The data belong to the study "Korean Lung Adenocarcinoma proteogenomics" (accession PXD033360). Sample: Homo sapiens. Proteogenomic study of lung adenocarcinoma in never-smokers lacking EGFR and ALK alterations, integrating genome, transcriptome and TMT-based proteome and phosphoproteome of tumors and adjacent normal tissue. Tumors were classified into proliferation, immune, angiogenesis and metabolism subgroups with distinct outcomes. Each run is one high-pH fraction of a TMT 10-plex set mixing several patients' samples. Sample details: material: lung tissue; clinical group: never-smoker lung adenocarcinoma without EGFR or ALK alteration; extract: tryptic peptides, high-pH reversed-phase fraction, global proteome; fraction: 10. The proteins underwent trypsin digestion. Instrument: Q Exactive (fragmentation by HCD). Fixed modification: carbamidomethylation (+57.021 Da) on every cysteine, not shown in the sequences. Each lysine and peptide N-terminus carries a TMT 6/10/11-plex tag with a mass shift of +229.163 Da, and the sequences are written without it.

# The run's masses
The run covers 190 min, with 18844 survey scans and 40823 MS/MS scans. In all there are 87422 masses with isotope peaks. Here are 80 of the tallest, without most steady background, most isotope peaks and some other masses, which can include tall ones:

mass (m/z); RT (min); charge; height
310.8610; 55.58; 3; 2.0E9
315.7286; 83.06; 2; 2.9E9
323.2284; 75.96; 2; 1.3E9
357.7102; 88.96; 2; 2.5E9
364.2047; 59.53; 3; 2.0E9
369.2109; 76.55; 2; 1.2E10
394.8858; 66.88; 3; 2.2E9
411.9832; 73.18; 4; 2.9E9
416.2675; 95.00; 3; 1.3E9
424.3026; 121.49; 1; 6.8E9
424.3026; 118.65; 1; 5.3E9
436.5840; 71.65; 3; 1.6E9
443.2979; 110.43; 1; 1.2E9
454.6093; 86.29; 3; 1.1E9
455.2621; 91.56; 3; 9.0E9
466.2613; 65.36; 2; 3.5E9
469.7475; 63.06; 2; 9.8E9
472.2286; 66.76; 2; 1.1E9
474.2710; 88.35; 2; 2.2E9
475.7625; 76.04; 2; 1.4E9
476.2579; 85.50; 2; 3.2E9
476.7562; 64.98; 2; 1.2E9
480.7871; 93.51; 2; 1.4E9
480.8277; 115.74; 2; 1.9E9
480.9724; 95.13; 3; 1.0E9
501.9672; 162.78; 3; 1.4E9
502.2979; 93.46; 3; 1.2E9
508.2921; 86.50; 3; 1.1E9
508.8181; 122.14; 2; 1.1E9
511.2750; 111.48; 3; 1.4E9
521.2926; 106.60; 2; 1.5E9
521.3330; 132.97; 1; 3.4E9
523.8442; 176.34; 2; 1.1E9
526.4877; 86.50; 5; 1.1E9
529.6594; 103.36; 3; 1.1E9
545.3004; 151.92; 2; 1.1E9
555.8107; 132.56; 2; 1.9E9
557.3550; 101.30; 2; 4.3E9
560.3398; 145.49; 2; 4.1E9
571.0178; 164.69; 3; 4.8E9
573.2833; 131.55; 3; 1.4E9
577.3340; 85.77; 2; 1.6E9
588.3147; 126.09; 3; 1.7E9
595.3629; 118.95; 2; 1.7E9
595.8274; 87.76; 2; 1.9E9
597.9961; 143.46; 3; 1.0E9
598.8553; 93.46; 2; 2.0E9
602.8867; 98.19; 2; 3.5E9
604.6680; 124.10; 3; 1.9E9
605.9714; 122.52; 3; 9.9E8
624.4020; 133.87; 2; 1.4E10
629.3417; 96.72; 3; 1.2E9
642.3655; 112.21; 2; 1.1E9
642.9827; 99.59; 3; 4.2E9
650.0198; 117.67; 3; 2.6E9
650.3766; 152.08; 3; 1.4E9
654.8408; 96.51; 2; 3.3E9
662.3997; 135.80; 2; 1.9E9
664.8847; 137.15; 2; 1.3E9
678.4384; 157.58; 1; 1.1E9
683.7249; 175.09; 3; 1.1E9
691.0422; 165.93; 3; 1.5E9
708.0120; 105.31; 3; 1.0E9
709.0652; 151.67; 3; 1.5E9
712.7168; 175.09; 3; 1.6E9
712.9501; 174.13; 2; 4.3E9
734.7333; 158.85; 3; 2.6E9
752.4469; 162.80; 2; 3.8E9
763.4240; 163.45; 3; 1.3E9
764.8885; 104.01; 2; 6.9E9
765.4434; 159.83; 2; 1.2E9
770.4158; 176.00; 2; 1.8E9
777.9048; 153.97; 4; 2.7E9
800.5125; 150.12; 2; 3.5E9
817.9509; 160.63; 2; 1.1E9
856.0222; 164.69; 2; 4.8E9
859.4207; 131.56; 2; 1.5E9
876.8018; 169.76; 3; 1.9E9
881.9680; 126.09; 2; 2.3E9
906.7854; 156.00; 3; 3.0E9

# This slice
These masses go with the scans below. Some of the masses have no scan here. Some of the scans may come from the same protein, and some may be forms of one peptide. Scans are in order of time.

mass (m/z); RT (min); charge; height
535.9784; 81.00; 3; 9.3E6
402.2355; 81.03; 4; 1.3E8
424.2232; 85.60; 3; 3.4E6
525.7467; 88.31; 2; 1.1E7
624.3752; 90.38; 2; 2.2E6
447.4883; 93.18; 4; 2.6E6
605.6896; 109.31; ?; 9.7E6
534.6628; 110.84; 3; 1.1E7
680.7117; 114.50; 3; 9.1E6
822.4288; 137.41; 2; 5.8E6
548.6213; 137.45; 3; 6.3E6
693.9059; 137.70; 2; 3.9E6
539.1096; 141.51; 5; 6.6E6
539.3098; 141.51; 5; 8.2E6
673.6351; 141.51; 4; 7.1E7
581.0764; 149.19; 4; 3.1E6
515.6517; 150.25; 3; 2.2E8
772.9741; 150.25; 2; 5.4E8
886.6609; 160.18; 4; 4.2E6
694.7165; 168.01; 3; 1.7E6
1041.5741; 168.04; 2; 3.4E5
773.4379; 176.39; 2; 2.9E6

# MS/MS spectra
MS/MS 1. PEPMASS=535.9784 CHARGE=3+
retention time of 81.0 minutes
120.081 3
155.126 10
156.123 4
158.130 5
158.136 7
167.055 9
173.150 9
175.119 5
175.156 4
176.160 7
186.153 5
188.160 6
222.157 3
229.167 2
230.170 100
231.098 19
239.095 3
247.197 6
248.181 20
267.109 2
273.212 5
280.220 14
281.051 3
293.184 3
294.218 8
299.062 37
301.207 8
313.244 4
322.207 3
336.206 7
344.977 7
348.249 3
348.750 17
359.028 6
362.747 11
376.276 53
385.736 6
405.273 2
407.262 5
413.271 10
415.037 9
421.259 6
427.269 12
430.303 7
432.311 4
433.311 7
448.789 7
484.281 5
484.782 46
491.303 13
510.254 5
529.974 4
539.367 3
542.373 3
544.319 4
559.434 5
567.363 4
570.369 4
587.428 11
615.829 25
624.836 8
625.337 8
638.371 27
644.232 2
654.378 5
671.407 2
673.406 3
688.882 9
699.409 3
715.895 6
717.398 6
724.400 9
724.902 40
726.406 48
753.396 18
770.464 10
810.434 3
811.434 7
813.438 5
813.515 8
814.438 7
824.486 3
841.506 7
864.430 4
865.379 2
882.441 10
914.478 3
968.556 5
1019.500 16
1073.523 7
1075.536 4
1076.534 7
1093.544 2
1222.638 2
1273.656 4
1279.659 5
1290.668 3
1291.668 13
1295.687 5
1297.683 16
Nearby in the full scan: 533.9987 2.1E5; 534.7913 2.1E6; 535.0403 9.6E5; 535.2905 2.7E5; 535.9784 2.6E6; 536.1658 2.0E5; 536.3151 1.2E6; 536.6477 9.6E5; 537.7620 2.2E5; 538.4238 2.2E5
Peak annotations: y1 (376.276), y2 (491.303), y3 (638.371), y4 (753.396), y5 (882.441), y6 (1019.500), y6++ (510.254), b1 (587.428), b1++ (294.218), b2++ (362.747), b3++ (427.269), b4 (968.556), b4++ (484.782), b6++ (615.829), y5-H2O (864.430), a1 (559.434), prec-H2O+++ (529.974), imm. F (120.081), intact tag (230.170)
Best hit: KHEDFDK
Probability: 0.99
Source protein: Spectrin alpha chain, non-erythrocytic 1 (SPTAN1, Q13813)

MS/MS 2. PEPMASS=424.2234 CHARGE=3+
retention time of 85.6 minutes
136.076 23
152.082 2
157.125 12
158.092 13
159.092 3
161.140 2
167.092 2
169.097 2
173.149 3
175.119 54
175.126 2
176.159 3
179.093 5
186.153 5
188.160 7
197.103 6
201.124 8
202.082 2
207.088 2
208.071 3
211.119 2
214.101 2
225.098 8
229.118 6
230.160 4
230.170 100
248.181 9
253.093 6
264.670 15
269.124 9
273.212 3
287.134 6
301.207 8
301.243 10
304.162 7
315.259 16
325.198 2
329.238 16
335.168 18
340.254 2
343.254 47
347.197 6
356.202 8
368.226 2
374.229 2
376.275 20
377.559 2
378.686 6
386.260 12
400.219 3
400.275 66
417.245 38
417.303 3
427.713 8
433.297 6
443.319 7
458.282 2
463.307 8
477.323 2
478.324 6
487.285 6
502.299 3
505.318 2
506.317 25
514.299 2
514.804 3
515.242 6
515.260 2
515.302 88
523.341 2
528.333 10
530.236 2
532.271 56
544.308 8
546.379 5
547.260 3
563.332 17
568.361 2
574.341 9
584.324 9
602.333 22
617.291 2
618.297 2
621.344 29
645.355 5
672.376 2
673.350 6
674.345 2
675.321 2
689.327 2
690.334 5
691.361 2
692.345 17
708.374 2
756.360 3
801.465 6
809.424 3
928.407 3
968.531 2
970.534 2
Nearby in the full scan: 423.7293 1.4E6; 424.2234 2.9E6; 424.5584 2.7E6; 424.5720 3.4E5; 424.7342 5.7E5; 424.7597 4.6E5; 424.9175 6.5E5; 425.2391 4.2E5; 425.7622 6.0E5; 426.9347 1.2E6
Peak annotations: y1 (175.119), y2 (304.162), y3 (417.245), y4 (532.271), y5++ (335.168), y6 (756.360), y6++ (378.686), y8 (928.407), b1 (343.254), b2 (400.275), b3 (515.302), b4 (602.333), b6++ (427.713), y1-NH3 (158.092), y2-NH3 (287.134), y3-NH3 (400.219), y4-NH3 (515.242), b4-H2O (584.324), a1 (315.259), a4 (574.341), int. SH-CO (197.103), int. DL-CO (201.124), int. SH-H2O (207.088), int. SH (225.098), int. DL (229.118), int. HD (253.093), intact tag (230.170)
Best hit: LGDSHDLQ(deam)R
Probability: 0.99
Source protein: Spectrin alpha chain, non-erythrocytic 1 (SPTAN1, Q13813)

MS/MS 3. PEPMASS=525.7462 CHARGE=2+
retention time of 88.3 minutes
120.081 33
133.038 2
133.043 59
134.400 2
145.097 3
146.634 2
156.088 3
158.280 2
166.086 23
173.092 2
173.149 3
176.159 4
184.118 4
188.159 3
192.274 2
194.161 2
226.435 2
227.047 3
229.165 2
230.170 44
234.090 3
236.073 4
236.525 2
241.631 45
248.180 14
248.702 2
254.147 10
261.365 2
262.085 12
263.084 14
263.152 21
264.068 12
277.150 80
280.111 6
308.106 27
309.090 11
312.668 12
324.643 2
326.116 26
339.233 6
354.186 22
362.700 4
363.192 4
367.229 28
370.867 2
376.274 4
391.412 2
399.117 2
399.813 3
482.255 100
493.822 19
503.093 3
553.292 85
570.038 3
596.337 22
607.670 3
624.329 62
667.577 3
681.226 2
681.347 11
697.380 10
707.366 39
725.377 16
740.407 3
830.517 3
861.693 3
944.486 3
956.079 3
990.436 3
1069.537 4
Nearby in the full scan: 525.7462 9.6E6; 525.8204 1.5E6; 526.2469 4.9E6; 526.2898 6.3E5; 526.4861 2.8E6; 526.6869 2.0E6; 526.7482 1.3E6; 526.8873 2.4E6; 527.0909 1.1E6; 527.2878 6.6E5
Peak annotations: y1 (166.086), y2 (326.116), b1 (367.229), b2 (482.255), b3 (553.292), b4 (624.329), b4++ (312.668), b5 (725.377), b5++ (363.192), y2-H2O (308.106), b5-H2O (707.366), b5-H2O++ (354.186), a1 (339.233), a4 (596.337), a5 (697.380), int. AT-CO (145.097), int. AT (173.092), int. TC-CO (234.090), int. TC (262.085), imm. F (120.081), imm. C(cam) (133.043), intact tag (230.170)
Best hit: HDAATCF
Probability: 0.99
Source protein: Alpha-soluble NSF attachment protein (NAPA, P54920)

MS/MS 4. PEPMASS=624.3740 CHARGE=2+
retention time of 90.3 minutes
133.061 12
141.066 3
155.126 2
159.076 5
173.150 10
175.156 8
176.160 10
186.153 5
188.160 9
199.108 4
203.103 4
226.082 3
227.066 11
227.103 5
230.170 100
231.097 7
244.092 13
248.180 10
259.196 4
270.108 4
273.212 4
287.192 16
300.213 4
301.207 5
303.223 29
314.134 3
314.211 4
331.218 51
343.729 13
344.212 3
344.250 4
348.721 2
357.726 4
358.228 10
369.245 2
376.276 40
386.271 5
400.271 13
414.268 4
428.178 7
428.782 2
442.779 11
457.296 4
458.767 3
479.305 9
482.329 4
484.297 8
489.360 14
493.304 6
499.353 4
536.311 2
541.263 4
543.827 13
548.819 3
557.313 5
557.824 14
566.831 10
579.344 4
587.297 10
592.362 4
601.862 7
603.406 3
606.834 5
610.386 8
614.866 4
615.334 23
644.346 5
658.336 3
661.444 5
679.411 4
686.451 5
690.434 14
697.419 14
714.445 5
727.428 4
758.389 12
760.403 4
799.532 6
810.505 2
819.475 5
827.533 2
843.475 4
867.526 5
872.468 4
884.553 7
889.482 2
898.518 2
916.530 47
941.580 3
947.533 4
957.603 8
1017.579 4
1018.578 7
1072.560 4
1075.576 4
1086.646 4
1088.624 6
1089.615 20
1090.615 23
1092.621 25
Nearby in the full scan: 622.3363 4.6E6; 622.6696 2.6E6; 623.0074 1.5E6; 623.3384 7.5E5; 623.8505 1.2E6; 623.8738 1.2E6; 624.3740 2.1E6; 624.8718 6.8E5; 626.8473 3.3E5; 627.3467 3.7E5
Peak annotations: y1 (376.276), y2 (489.360), y3 (603.406), y4 (690.434), y5 (819.475), y6 (916.530), y6++ (458.767), b1 (331.218), b3 (557.313), b4 (644.346), b5 (758.389), y6-H2O (898.518), a1 (303.223), a2 (400.271), prec-H2O++ (614.866), int. PES (314.134), int. PESN (428.178), int. PESNI (541.263), intact tag (230.170)
Best hit: TPESNIK picked at isotope +1
Probability: 0.90

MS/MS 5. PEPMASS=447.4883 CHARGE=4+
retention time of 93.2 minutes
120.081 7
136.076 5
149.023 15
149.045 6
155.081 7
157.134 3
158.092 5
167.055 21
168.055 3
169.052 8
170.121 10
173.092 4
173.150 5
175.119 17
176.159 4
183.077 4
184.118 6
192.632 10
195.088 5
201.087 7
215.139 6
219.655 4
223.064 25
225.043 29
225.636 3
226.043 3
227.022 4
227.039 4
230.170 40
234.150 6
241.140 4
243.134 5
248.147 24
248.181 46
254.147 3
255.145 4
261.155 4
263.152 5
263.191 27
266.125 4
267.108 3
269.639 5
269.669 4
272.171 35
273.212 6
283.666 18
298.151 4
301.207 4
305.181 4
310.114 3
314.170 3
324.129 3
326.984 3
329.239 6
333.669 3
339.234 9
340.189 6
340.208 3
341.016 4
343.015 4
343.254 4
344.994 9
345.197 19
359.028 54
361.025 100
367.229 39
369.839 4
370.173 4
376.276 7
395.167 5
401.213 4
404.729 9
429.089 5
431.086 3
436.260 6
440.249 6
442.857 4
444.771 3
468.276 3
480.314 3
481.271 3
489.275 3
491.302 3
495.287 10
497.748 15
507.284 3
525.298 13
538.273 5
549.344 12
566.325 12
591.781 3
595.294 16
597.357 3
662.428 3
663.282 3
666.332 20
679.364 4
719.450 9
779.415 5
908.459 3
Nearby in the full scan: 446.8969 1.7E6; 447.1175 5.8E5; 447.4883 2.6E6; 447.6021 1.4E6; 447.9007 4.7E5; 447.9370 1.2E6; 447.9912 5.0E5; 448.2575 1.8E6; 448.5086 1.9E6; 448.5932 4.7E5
Peak annotations: y1 (175.119), y2 (272.171), y3 (401.213), y4 (538.273), y4++ (269.639), y5 (595.294), y5++ (298.151), y6 (666.332), y6++ (333.669), y7 (779.415), y8 (908.459), b1 (367.229), b1++ (184.118), b2 (495.287), b2++ (248.147), b3 (566.325), b3++ (283.666), b4++ (340.208), b5++ (404.729), b6++ (440.249), y1-NH3 (158.092), y2-NH3 (255.145), a1 (339.234), int. AGH (266.125), int. ALQ(deam) (314.170), int. GHE (324.129), int. AGHE (395.167), intact tag (230.170)
Best hit: HQALQ(deam)AEIAGHEPR
Probability: 0.98
Source protein: Spectrin alpha chain, non-erythrocytic 1 (SPTAN1, Q13813)

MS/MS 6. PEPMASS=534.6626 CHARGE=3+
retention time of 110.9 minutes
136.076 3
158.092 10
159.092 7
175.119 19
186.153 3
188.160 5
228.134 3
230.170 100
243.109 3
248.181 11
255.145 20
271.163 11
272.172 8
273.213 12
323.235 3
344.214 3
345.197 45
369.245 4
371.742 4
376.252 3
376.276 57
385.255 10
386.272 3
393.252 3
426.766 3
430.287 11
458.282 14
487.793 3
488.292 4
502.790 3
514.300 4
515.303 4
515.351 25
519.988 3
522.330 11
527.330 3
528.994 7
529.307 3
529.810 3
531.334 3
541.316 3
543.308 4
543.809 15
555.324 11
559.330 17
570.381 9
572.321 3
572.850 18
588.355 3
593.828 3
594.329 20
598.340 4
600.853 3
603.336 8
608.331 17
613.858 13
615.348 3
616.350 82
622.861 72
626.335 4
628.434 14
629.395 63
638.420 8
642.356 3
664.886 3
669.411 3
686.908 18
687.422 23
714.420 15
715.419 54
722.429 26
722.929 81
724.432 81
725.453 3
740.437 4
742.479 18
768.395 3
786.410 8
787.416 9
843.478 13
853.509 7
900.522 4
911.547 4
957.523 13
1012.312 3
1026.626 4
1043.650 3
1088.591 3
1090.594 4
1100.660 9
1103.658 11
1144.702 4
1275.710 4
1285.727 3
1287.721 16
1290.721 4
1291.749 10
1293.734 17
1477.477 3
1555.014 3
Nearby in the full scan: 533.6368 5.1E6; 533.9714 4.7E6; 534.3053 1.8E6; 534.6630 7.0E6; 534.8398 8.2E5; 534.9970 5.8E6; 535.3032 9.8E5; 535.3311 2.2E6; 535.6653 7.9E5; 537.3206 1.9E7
Peak annotations: y1 (376.276), y3++ (323.235), y7 (1043.650), y7++ (522.330), y8 (1144.702), y8++ (572.850), y9++ (629.395), b1 (345.197), b2 (458.282), b3 (559.330), b4 (616.350), b5 (715.419), b6 (843.478), b7 (957.523), b9++ (613.858), y2-NH3 (515.351), y3-NH3 (628.434), y4-NH3 (742.479), y4-NH3++ (371.742), y7-NH3 (1026.626), b3-H2O (541.316), b4-H2O (598.340), a2 (430.287), a3 (531.334), a4 (588.355), a5 (687.422), intact tag (230.170)
Best hit: DLTGVQNLRK
Probability: 0.99
Source protein: Spectrin alpha chain, non-erythrocytic 1 (SPTAN1, Q13813)

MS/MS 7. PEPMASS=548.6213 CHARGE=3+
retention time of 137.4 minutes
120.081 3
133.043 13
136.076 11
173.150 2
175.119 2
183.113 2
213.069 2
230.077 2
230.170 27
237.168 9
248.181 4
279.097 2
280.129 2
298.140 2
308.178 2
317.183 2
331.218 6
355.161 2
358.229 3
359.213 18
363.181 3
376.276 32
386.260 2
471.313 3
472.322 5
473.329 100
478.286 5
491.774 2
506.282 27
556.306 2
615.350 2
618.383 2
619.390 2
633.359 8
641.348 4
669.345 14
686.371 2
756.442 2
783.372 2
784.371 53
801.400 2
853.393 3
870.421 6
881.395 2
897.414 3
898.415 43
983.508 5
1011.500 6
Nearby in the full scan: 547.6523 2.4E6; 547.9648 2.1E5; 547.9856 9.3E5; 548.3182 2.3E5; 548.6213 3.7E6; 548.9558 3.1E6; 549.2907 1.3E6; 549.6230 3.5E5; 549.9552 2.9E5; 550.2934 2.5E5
Peak annotations: y1 (376.276), y2 (473.329), y2++ (237.168), y3 (633.359), y3++ (317.183), b1 (359.213), b2 (506.282), b3 (669.345), b4 (784.371), b5 (898.415), b6 (1011.500), y3-H2O (615.350), b5-NH3 (881.395), a1 (331.218), a2 (478.286), a3 (641.348), a5 (870.421), a6 (983.508), int. DN (230.077), int. YD (279.097), imm. F (120.081), imm. C(cam) (133.043), imm. Y (136.076), intact tag (230.170)
Best hit: EFYDNLCPK
Probability: 0.99
Source protein: Active breakpoint cluster region-related protein (ABR, Q12979)

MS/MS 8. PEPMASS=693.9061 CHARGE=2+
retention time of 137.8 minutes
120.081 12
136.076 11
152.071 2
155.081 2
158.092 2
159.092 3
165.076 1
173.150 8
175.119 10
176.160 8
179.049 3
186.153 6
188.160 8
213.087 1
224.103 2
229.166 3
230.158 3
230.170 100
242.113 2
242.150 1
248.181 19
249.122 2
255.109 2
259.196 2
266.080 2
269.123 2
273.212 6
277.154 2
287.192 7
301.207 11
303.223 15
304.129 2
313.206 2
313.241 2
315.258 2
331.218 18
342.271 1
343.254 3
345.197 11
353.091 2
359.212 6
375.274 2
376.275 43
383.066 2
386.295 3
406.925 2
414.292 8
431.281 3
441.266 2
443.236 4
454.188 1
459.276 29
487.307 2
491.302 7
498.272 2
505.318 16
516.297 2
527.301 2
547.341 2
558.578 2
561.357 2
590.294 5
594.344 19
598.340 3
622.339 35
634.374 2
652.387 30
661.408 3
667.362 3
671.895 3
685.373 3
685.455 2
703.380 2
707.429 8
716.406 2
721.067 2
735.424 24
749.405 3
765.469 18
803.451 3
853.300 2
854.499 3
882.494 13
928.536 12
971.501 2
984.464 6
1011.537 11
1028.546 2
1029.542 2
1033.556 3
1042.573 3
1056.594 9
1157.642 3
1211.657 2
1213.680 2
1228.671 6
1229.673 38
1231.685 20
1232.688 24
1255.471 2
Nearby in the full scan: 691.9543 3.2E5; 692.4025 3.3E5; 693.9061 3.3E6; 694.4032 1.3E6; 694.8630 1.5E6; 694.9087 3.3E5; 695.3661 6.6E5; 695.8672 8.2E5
Peak annotations: y1 (376.275), y2 (505.318), y3 (652.387), y4 (765.469), y5 (928.536), y6 (1056.594), b1 (331.218), b2 (459.276), b3 (622.339), b4 (735.424), b5 (882.494), b6 (1011.537), y2-H2O (487.307), y3-H2O (634.374), b2-H2O (441.266), a1 (303.223), a2 (431.281), a3 (594.344), a4 (707.429), a5 (854.499), int. YL (277.154), imm. F (120.081), imm. Y (136.076), intact tag (230.170)
Best hit: TQYLFEK
Probability: 0.99
Source protein: Heparan-sulfate 6-O-sulfotransferase 2 (HS6ST2, Q96MM7)

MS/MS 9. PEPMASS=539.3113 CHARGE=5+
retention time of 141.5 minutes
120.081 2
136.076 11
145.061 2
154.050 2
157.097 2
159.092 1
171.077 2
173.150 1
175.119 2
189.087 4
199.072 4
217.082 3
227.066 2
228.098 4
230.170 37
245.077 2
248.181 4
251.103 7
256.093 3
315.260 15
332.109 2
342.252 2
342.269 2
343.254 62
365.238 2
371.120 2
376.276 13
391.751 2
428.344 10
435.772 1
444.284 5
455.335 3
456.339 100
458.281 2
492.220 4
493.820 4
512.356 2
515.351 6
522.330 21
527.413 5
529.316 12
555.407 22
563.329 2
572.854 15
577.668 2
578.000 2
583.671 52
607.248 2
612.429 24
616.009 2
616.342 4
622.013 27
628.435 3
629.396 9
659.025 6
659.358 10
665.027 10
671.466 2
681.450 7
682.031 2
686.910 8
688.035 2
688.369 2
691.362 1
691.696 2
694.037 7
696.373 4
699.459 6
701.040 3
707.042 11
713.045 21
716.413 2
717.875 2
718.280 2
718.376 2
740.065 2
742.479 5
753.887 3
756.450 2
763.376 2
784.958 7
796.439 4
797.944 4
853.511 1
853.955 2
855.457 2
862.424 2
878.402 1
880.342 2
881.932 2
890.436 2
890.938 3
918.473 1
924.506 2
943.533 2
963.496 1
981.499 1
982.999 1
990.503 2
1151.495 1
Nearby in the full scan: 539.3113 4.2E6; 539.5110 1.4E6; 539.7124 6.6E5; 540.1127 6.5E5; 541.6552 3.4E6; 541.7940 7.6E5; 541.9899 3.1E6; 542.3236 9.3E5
Peak annotations: y1 (376.276), y5++ (444.284), y6++ (493.820), y7++ (522.330), y8++ (572.854), y9++ (629.396), y10++ (686.910), y12+++ (529.316), y13+++ (583.671), y14+++ (622.013), y15+++ (665.027), y16+++ (694.037), y17+++ (713.045), b1 (343.254), b2 (456.339), b3 (555.407), b4 (612.429), b5 (699.459), b7 (943.533), b11++ (717.875), y2-NH3 (515.351), y3-NH3 (628.435), y4-NH3 (742.479), y5-NH3++ (435.772), y11-NH3++ (756.450), y12-NH3++ (784.958), b5-H2O (681.450), a1 (315.260), a2 (428.344), a3 (527.413), a5 (671.466), int. GS (145.061), int. VG (157.097), int. SE-CO (189.087), int. SE-H2O (199.072), int. SE (217.082), int. ED-H2O (227.066), int. ED (245.077), int. SED (332.109), int. DYGR (492.220), imm. Y (136.076), intact tag (230.170), b11++ 13C (718.376)
Best hit: LLVGSEDYGRDLTGVQNLRK picked at isotope +1
Probability: 0.99
Source protein: Spectrin alpha chain, non-erythrocytic 1 (SPTAN1, Q13813)

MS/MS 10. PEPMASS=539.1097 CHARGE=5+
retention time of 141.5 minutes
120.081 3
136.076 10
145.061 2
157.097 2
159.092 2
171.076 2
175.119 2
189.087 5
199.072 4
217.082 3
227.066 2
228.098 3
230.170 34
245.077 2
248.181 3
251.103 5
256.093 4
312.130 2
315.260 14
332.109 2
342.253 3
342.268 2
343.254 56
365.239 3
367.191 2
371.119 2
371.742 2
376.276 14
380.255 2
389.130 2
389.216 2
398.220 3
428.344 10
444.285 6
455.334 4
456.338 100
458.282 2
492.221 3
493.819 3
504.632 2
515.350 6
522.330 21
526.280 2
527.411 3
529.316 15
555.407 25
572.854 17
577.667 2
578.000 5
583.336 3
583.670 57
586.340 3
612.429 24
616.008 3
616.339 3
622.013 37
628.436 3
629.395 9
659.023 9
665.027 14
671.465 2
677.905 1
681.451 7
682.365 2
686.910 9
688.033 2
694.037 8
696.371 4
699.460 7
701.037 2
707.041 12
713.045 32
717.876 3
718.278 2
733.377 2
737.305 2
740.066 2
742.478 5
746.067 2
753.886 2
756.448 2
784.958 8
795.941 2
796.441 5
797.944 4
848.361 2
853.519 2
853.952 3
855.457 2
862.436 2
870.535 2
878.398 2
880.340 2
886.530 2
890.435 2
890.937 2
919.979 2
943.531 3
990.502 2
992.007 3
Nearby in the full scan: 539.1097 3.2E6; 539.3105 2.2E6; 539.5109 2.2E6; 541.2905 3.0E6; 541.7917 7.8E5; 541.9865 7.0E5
Relative to scan 6, the neutral mass is about 1089.55 Da heavier. The peaks in common include that scan's y1, y7++, y8++ and y9++.
Peak annotations: y1 (376.276), y4++ (380.255), y5++ (444.285), y6++ (493.819), y7++ (522.330), y8++ (572.854), y9++ (629.395), y10++ (686.910), y12+++ (529.316), y13+++ (583.670), y14+++ (622.013), y15+++ (665.027), y16+++ (694.037), y17+++ (713.045), y18+++ (746.067), b1 (343.254), b2 (456.338), b3 (555.407), b4 (612.429), b5 (699.460), b7 (943.531), b11++ (717.876), y2-NH3 (515.350), y3-NH3 (628.436), y4-NH3 (742.478), y4-NH3++ (371.742), y5-NH3 (870.535), y10-H2O++ (677.905), y11-NH3++ (756.448), y12-NH3++ (784.958), b5-H2O (681.451), a1 (315.260), a2 (428.344), a3 (527.411), a5 (671.465), int. GS (145.061), int. VG (157.097), int. SE-CO (189.087), int. SE-H2O (199.072), int. SE (217.082), int. ED-H2O (227.066), int. ED (245.077), int. SED (332.109), int. GSED (389.130), int. DYGR (492.221), imm. Y (136.076), intact tag (230.170)
Best hit: LLVGSEDYGRDLTGVQNLRK
Probability: 0.99
Source protein: Spectrin alpha chain, non-erythrocytic 1 (SPTAN1, Q13813)

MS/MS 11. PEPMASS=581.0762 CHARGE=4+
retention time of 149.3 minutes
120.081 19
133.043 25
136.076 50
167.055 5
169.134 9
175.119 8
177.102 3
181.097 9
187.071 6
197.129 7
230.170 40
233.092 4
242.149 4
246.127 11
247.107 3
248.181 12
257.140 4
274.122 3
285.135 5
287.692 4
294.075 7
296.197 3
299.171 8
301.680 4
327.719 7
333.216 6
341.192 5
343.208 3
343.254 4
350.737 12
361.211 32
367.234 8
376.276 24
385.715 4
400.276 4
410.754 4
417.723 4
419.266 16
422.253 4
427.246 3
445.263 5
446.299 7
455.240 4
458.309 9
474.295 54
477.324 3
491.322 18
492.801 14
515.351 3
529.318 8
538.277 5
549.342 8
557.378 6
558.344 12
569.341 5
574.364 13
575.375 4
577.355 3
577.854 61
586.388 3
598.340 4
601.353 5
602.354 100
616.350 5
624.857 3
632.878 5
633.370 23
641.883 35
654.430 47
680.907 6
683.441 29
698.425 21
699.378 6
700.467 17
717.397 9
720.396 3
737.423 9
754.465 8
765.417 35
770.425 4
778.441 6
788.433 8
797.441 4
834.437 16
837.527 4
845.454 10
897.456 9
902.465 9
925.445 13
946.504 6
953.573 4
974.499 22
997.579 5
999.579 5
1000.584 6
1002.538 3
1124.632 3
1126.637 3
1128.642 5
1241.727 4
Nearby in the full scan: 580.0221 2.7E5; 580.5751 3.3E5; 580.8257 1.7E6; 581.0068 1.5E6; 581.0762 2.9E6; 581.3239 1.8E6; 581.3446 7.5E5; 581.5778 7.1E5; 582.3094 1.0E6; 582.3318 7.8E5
Peak annotations: y1 (376.276), y4 (700.467), y4++ (350.737), y5 (837.527), y5++ (419.266), y6++ (492.801), y7++ (549.342), y8++ (577.854), y9++ (641.883), y10++ (698.425), y11++ (778.441), b1 (361.211), b2 (474.295), b3 (602.354), b4 (765.417), b5 (925.445), y2-NH3 (515.351), y3-NH3 (586.388), y4-NH3 (683.441), y5-NH3++ (410.754), y8-NH3++ (569.341), y9-NH3++ (633.370), a1 (333.216), a2 (446.299), a3 (574.364), a4 (737.423), a5 (897.456), int. LQ (242.149), int. CL-CO (246.127), int. FH-CO (257.140), int. CL (274.122), int. FH (285.135), int. LQG (299.171), int. GLFH (455.240), imm. F (120.081), imm. C(cam) (133.043), imm. Y (136.076), intact tag (230.170)
Best hit: MLQYCLQGLFHPARK picked at isotope +1
Probability: 0.99
Source protein: Splicing factor 3B subunit 1 (SF3B1, O75533)

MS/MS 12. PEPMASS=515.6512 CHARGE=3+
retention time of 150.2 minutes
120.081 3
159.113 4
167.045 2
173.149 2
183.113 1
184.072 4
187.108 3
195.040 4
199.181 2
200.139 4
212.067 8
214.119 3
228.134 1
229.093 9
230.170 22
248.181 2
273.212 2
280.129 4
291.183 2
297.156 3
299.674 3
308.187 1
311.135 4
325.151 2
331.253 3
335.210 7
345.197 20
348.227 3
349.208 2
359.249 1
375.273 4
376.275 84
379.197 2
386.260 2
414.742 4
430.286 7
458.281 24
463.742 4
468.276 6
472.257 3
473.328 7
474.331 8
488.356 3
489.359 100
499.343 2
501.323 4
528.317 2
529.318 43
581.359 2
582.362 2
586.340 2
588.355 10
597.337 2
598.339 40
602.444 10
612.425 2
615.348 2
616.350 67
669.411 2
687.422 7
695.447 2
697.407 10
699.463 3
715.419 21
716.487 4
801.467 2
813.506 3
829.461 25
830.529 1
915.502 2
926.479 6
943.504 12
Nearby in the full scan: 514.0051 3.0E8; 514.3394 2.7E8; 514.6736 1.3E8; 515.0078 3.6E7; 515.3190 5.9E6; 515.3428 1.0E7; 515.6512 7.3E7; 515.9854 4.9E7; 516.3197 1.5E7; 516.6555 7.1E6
Peak annotations: y1 (376.275), y2 (489.359), y3 (602.444), y4 (716.487), y5 (830.529), b1 (345.197), b2 (458.281), b3 (529.318), b4 (616.350), b5 (715.419), b6 (829.461), b7 (943.504), y1-NH3 (359.249), y4-NH3 (699.463), y5-NH3 (813.506), b4-H2O (598.339), b5-H2O (697.407), b7-NH3 (926.479), a2 (430.286), a3 (501.323), a4 (588.355), a5 (687.422), a6 (801.467), int. SV-CO (159.113), int. SV (187.108), int. NL-CO (200.139), int. VN (214.119), int. NL (228.134), int. NN (229.093), intact tag (230.170)
Best hit: DLASVNNLLK
Probability: 0.99
Source protein: Spectrin alpha chain, non-erythrocytic 1 (SPTAN1, Q13813)

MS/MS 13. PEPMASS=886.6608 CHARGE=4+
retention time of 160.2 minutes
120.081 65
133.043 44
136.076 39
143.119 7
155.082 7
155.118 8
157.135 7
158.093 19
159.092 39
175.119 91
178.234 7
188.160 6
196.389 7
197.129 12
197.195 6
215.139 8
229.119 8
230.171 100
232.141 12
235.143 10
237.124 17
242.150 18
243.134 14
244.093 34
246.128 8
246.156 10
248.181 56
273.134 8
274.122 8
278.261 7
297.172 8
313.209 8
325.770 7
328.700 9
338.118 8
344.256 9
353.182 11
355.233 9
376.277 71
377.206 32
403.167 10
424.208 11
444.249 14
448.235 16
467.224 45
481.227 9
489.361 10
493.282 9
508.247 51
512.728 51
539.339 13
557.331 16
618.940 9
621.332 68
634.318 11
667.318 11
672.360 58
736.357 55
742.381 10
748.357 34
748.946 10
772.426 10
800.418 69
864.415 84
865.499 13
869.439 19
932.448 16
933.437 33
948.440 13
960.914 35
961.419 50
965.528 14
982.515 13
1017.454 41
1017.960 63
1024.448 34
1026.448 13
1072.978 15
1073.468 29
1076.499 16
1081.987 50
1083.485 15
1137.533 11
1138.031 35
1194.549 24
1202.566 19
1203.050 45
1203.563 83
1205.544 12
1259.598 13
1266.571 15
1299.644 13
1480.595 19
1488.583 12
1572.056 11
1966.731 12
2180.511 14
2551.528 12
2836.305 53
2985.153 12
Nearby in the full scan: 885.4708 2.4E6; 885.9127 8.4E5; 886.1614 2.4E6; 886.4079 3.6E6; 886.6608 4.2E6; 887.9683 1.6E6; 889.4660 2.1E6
Peak annotations: y1 (175.119), y2 (246.156), y4 (448.235), y5 (634.318), y6 (748.357), y8 (948.440), y9 (1076.499), y10 (1205.544), y12 (1480.595), y15++ (960.914), y16++ (1017.454), y18++ (1138.031), y19++ (1202.566), b1 (377.206), b2 (508.247), b3 (621.332), b4 (736.357), b5 (864.415), b6 (1024.448), b7 (1137.533), b8 (1266.571), y1-NH3 (158.093), y17-NH3++ (1072.978), b2-CH4SO (444.249), b3-CH4SO (557.331), b4-CH4SO (672.360), b5-CH4SO (800.418), int. MAA (274.122), int. LQL (355.233), int. CLE (403.167), imm. F (120.081), imm. C(cam) (133.043), imm. W (159.092), intact tag (230.171), y15++ 13C (961.419), y16++ 13C (1017.960)
Best hit: M(ox)MLDQCLELQLFHRDCEQAENWMAAR picked at isotope +3
Probability: 0.95
Source protein: Spectrin alpha chain, non-erythrocytic 1 (SPTAN1, Q13813)

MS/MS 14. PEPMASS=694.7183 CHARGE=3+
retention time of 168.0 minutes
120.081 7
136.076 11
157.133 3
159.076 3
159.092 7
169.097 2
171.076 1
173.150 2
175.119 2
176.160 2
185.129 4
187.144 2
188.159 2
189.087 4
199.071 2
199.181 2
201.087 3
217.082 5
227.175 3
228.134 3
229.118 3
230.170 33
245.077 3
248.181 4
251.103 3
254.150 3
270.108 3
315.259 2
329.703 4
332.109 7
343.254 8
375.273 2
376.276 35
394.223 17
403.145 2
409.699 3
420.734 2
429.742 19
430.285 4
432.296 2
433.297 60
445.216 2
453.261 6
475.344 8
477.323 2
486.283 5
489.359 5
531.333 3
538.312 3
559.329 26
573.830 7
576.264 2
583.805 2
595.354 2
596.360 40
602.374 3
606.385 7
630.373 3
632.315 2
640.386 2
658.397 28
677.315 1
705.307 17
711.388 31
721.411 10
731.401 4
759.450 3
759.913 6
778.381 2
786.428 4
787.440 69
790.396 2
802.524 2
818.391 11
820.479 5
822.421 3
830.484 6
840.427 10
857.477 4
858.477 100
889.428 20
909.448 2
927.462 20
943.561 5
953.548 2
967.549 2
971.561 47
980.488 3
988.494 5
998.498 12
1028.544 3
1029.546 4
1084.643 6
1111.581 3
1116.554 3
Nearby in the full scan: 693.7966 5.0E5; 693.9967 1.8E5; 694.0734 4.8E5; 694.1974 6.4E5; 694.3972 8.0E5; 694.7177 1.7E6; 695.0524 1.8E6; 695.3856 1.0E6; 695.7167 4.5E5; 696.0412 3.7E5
Peak annotations: y1 (376.276), y2 (433.297), y3 (596.360), y4 (711.388), y5 (840.427), y6 (927.462), y7 (998.498), y8 (1111.581), b1 (343.254), b2 (430.285), b3 (559.329), b4 (658.397), b5 (787.440), b6 (858.477), b7 (971.561), b8 (1084.643), y5-H2O (822.421), y6-H2O (909.448), y7-H2O (980.488), b4-H2O (640.386), b7-H2O (953.548), a1 (315.259), a3 (531.333), a6 (830.484), a7 (943.561), int. AL-CO (157.133), int. AS (159.076), int. AL (185.129), int. SE-CO (189.087), int. SE-H2O (199.071), int. LL-CO (199.181), int. EA (201.087), int. SE (217.082), int. LL (227.175), int. EV (229.118), int. ED (245.077), int. SED (332.109), int. ASED (403.145), imm. Y (136.076), intact tag (230.170)
Best hit: LSEVEALLASEDYGK
Probability: 0.99
Source protein: Spectrin alpha chain, non-erythrocytic 1 (SPTAN1, Q13813)

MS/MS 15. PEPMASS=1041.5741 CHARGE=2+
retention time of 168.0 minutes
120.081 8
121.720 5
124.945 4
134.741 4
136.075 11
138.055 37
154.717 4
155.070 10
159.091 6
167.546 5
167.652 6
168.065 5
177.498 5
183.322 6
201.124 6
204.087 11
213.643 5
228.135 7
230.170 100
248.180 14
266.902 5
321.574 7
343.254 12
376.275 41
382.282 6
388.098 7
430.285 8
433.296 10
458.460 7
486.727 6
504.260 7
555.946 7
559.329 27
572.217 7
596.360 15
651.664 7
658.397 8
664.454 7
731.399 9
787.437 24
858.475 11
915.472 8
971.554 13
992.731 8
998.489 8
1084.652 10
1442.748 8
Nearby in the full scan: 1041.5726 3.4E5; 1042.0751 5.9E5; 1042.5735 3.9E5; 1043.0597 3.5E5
Same neutral mass as scan 14, in a different charge state and at about the same time. Shared peaks include that scan's b5, b6, b7, b8, y1, y2, y3 and y7.
Peak annotations: y1 (376.275), y2 (433.296), y3 (596.360), y7 (998.489), b1 (343.254), b2 (430.285), b3 (559.329), b4 (658.397), b5 (787.437), b6 (858.475), b7 (971.554), b8 (1084.652), imm. Y (136.075), intact tag (230.170)
Best hit: LSEVEALLASEDYGK
Probability: 0.99
Source protein: Spectrin alpha chain, non-erythrocytic 1 (SPTAN1, Q13813)

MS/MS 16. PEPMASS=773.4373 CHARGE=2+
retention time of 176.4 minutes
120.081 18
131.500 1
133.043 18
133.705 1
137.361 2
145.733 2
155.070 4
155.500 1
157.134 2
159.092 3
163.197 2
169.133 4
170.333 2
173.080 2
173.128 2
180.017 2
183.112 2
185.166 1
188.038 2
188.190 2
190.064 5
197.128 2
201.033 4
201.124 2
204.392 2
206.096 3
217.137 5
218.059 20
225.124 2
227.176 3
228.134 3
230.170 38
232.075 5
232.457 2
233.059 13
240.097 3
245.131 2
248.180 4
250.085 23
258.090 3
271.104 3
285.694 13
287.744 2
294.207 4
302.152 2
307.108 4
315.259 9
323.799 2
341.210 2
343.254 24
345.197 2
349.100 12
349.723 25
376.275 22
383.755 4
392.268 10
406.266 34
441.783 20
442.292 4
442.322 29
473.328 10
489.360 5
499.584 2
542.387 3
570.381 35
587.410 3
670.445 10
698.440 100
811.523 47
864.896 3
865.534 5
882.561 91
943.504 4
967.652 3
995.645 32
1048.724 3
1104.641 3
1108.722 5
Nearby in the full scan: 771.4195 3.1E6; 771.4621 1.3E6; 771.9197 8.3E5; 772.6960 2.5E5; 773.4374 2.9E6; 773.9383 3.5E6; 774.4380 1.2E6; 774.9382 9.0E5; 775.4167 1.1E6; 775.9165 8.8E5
Peak annotations: y2 (250.085), y3 (307.108), b1 (343.254), b2 (442.322), b3 (570.381), b4 (698.440), b5 (811.523), b6 (882.561), b7 (995.645), b8 (1108.722), y2-H2O (232.075), b6-NH3 (865.534), a1 (315.259), a3 (542.387), a4 (670.445), a7 (967.652), int. GC-CO (190.064), int. LM-CO (217.137), int. GC (218.059), int. IL (227.176), int. VQ (228.134), int. LM (245.131), int. LMG (302.152), int. MGC (349.100), imm. C(cam) (133.043), intact tag (230.170)
Best hit: IVQQIAILMGCA
Probability: 0.99
Source protein: Splicing factor 3B subunit 1 (SF3B1, O75533)

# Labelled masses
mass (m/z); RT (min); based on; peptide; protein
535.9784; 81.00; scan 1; KHEDFDK; SPTAN1
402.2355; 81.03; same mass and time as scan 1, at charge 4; KHEDFDK; SPTAN1
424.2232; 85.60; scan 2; LGDSHDLQ(deam)R; SPTAN1
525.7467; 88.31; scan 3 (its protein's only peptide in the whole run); HDAATCF; NAPA (rests on one peptide)
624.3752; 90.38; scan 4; TPESNIK picked at isotope +1; -
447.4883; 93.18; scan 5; HQALQ(deam)AEIAGHEPR; SPTAN1
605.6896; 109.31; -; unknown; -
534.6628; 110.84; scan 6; DLTGVQNLRK; SPTAN1
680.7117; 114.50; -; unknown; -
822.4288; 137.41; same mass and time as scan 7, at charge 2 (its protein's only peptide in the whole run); EFYDNLCPK; ABR (rests on one peptide)
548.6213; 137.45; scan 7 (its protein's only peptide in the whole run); EFYDNLCPK; ABR (rests on one peptide)
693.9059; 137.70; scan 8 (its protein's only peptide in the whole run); TQYLFEK; HS6ST2 (rests on one peptide)
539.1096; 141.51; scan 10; LLVGSEDYGRDLTGVQNLRK; SPTAN1
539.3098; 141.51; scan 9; LLVGSEDYGRDLTGVQNLRK picked at isotope +1; SPTAN1
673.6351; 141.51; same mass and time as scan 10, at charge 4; LLVGSEDYGRDLTGVQNLRK; SPTAN1
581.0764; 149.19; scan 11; MLQYCLQGLFHPARK picked at isotope +1; SF3B1
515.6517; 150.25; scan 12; DLASVNNLLK; SPTAN1
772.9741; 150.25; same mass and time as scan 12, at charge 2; DLASVNNLLK; SPTAN1
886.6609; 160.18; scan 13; M(ox)MLDQCLELQLFHRDCEQAENWMAAR picked at isotope +3; SPTAN1
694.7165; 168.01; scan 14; LSEVEALLASEDYGK; SPTAN1
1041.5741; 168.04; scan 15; LSEVEALLASEDYGK; SPTAN1
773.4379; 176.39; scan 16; IVQQIAILMGCA; SF3B1

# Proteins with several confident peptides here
- Scans 1, 2, 5, 6, 9, 10, 12, 13, 14 and 15: 8 peptides of Spectrin alpha chain, non-erythrocytic 1 (SPTAN1, Q13813). These scans cover residues 826-839, 1335-1343, 1439-1464, 1486-1492, 1674-1698 and 1785-1804 of its 2472 residues.
- Scans 11 and 16: 2 peptides of Splicing factor 3B subunit 1 (SF3B1, O75533). These scans cover residues 667-678 and 1246-1260 of its 1304 residues.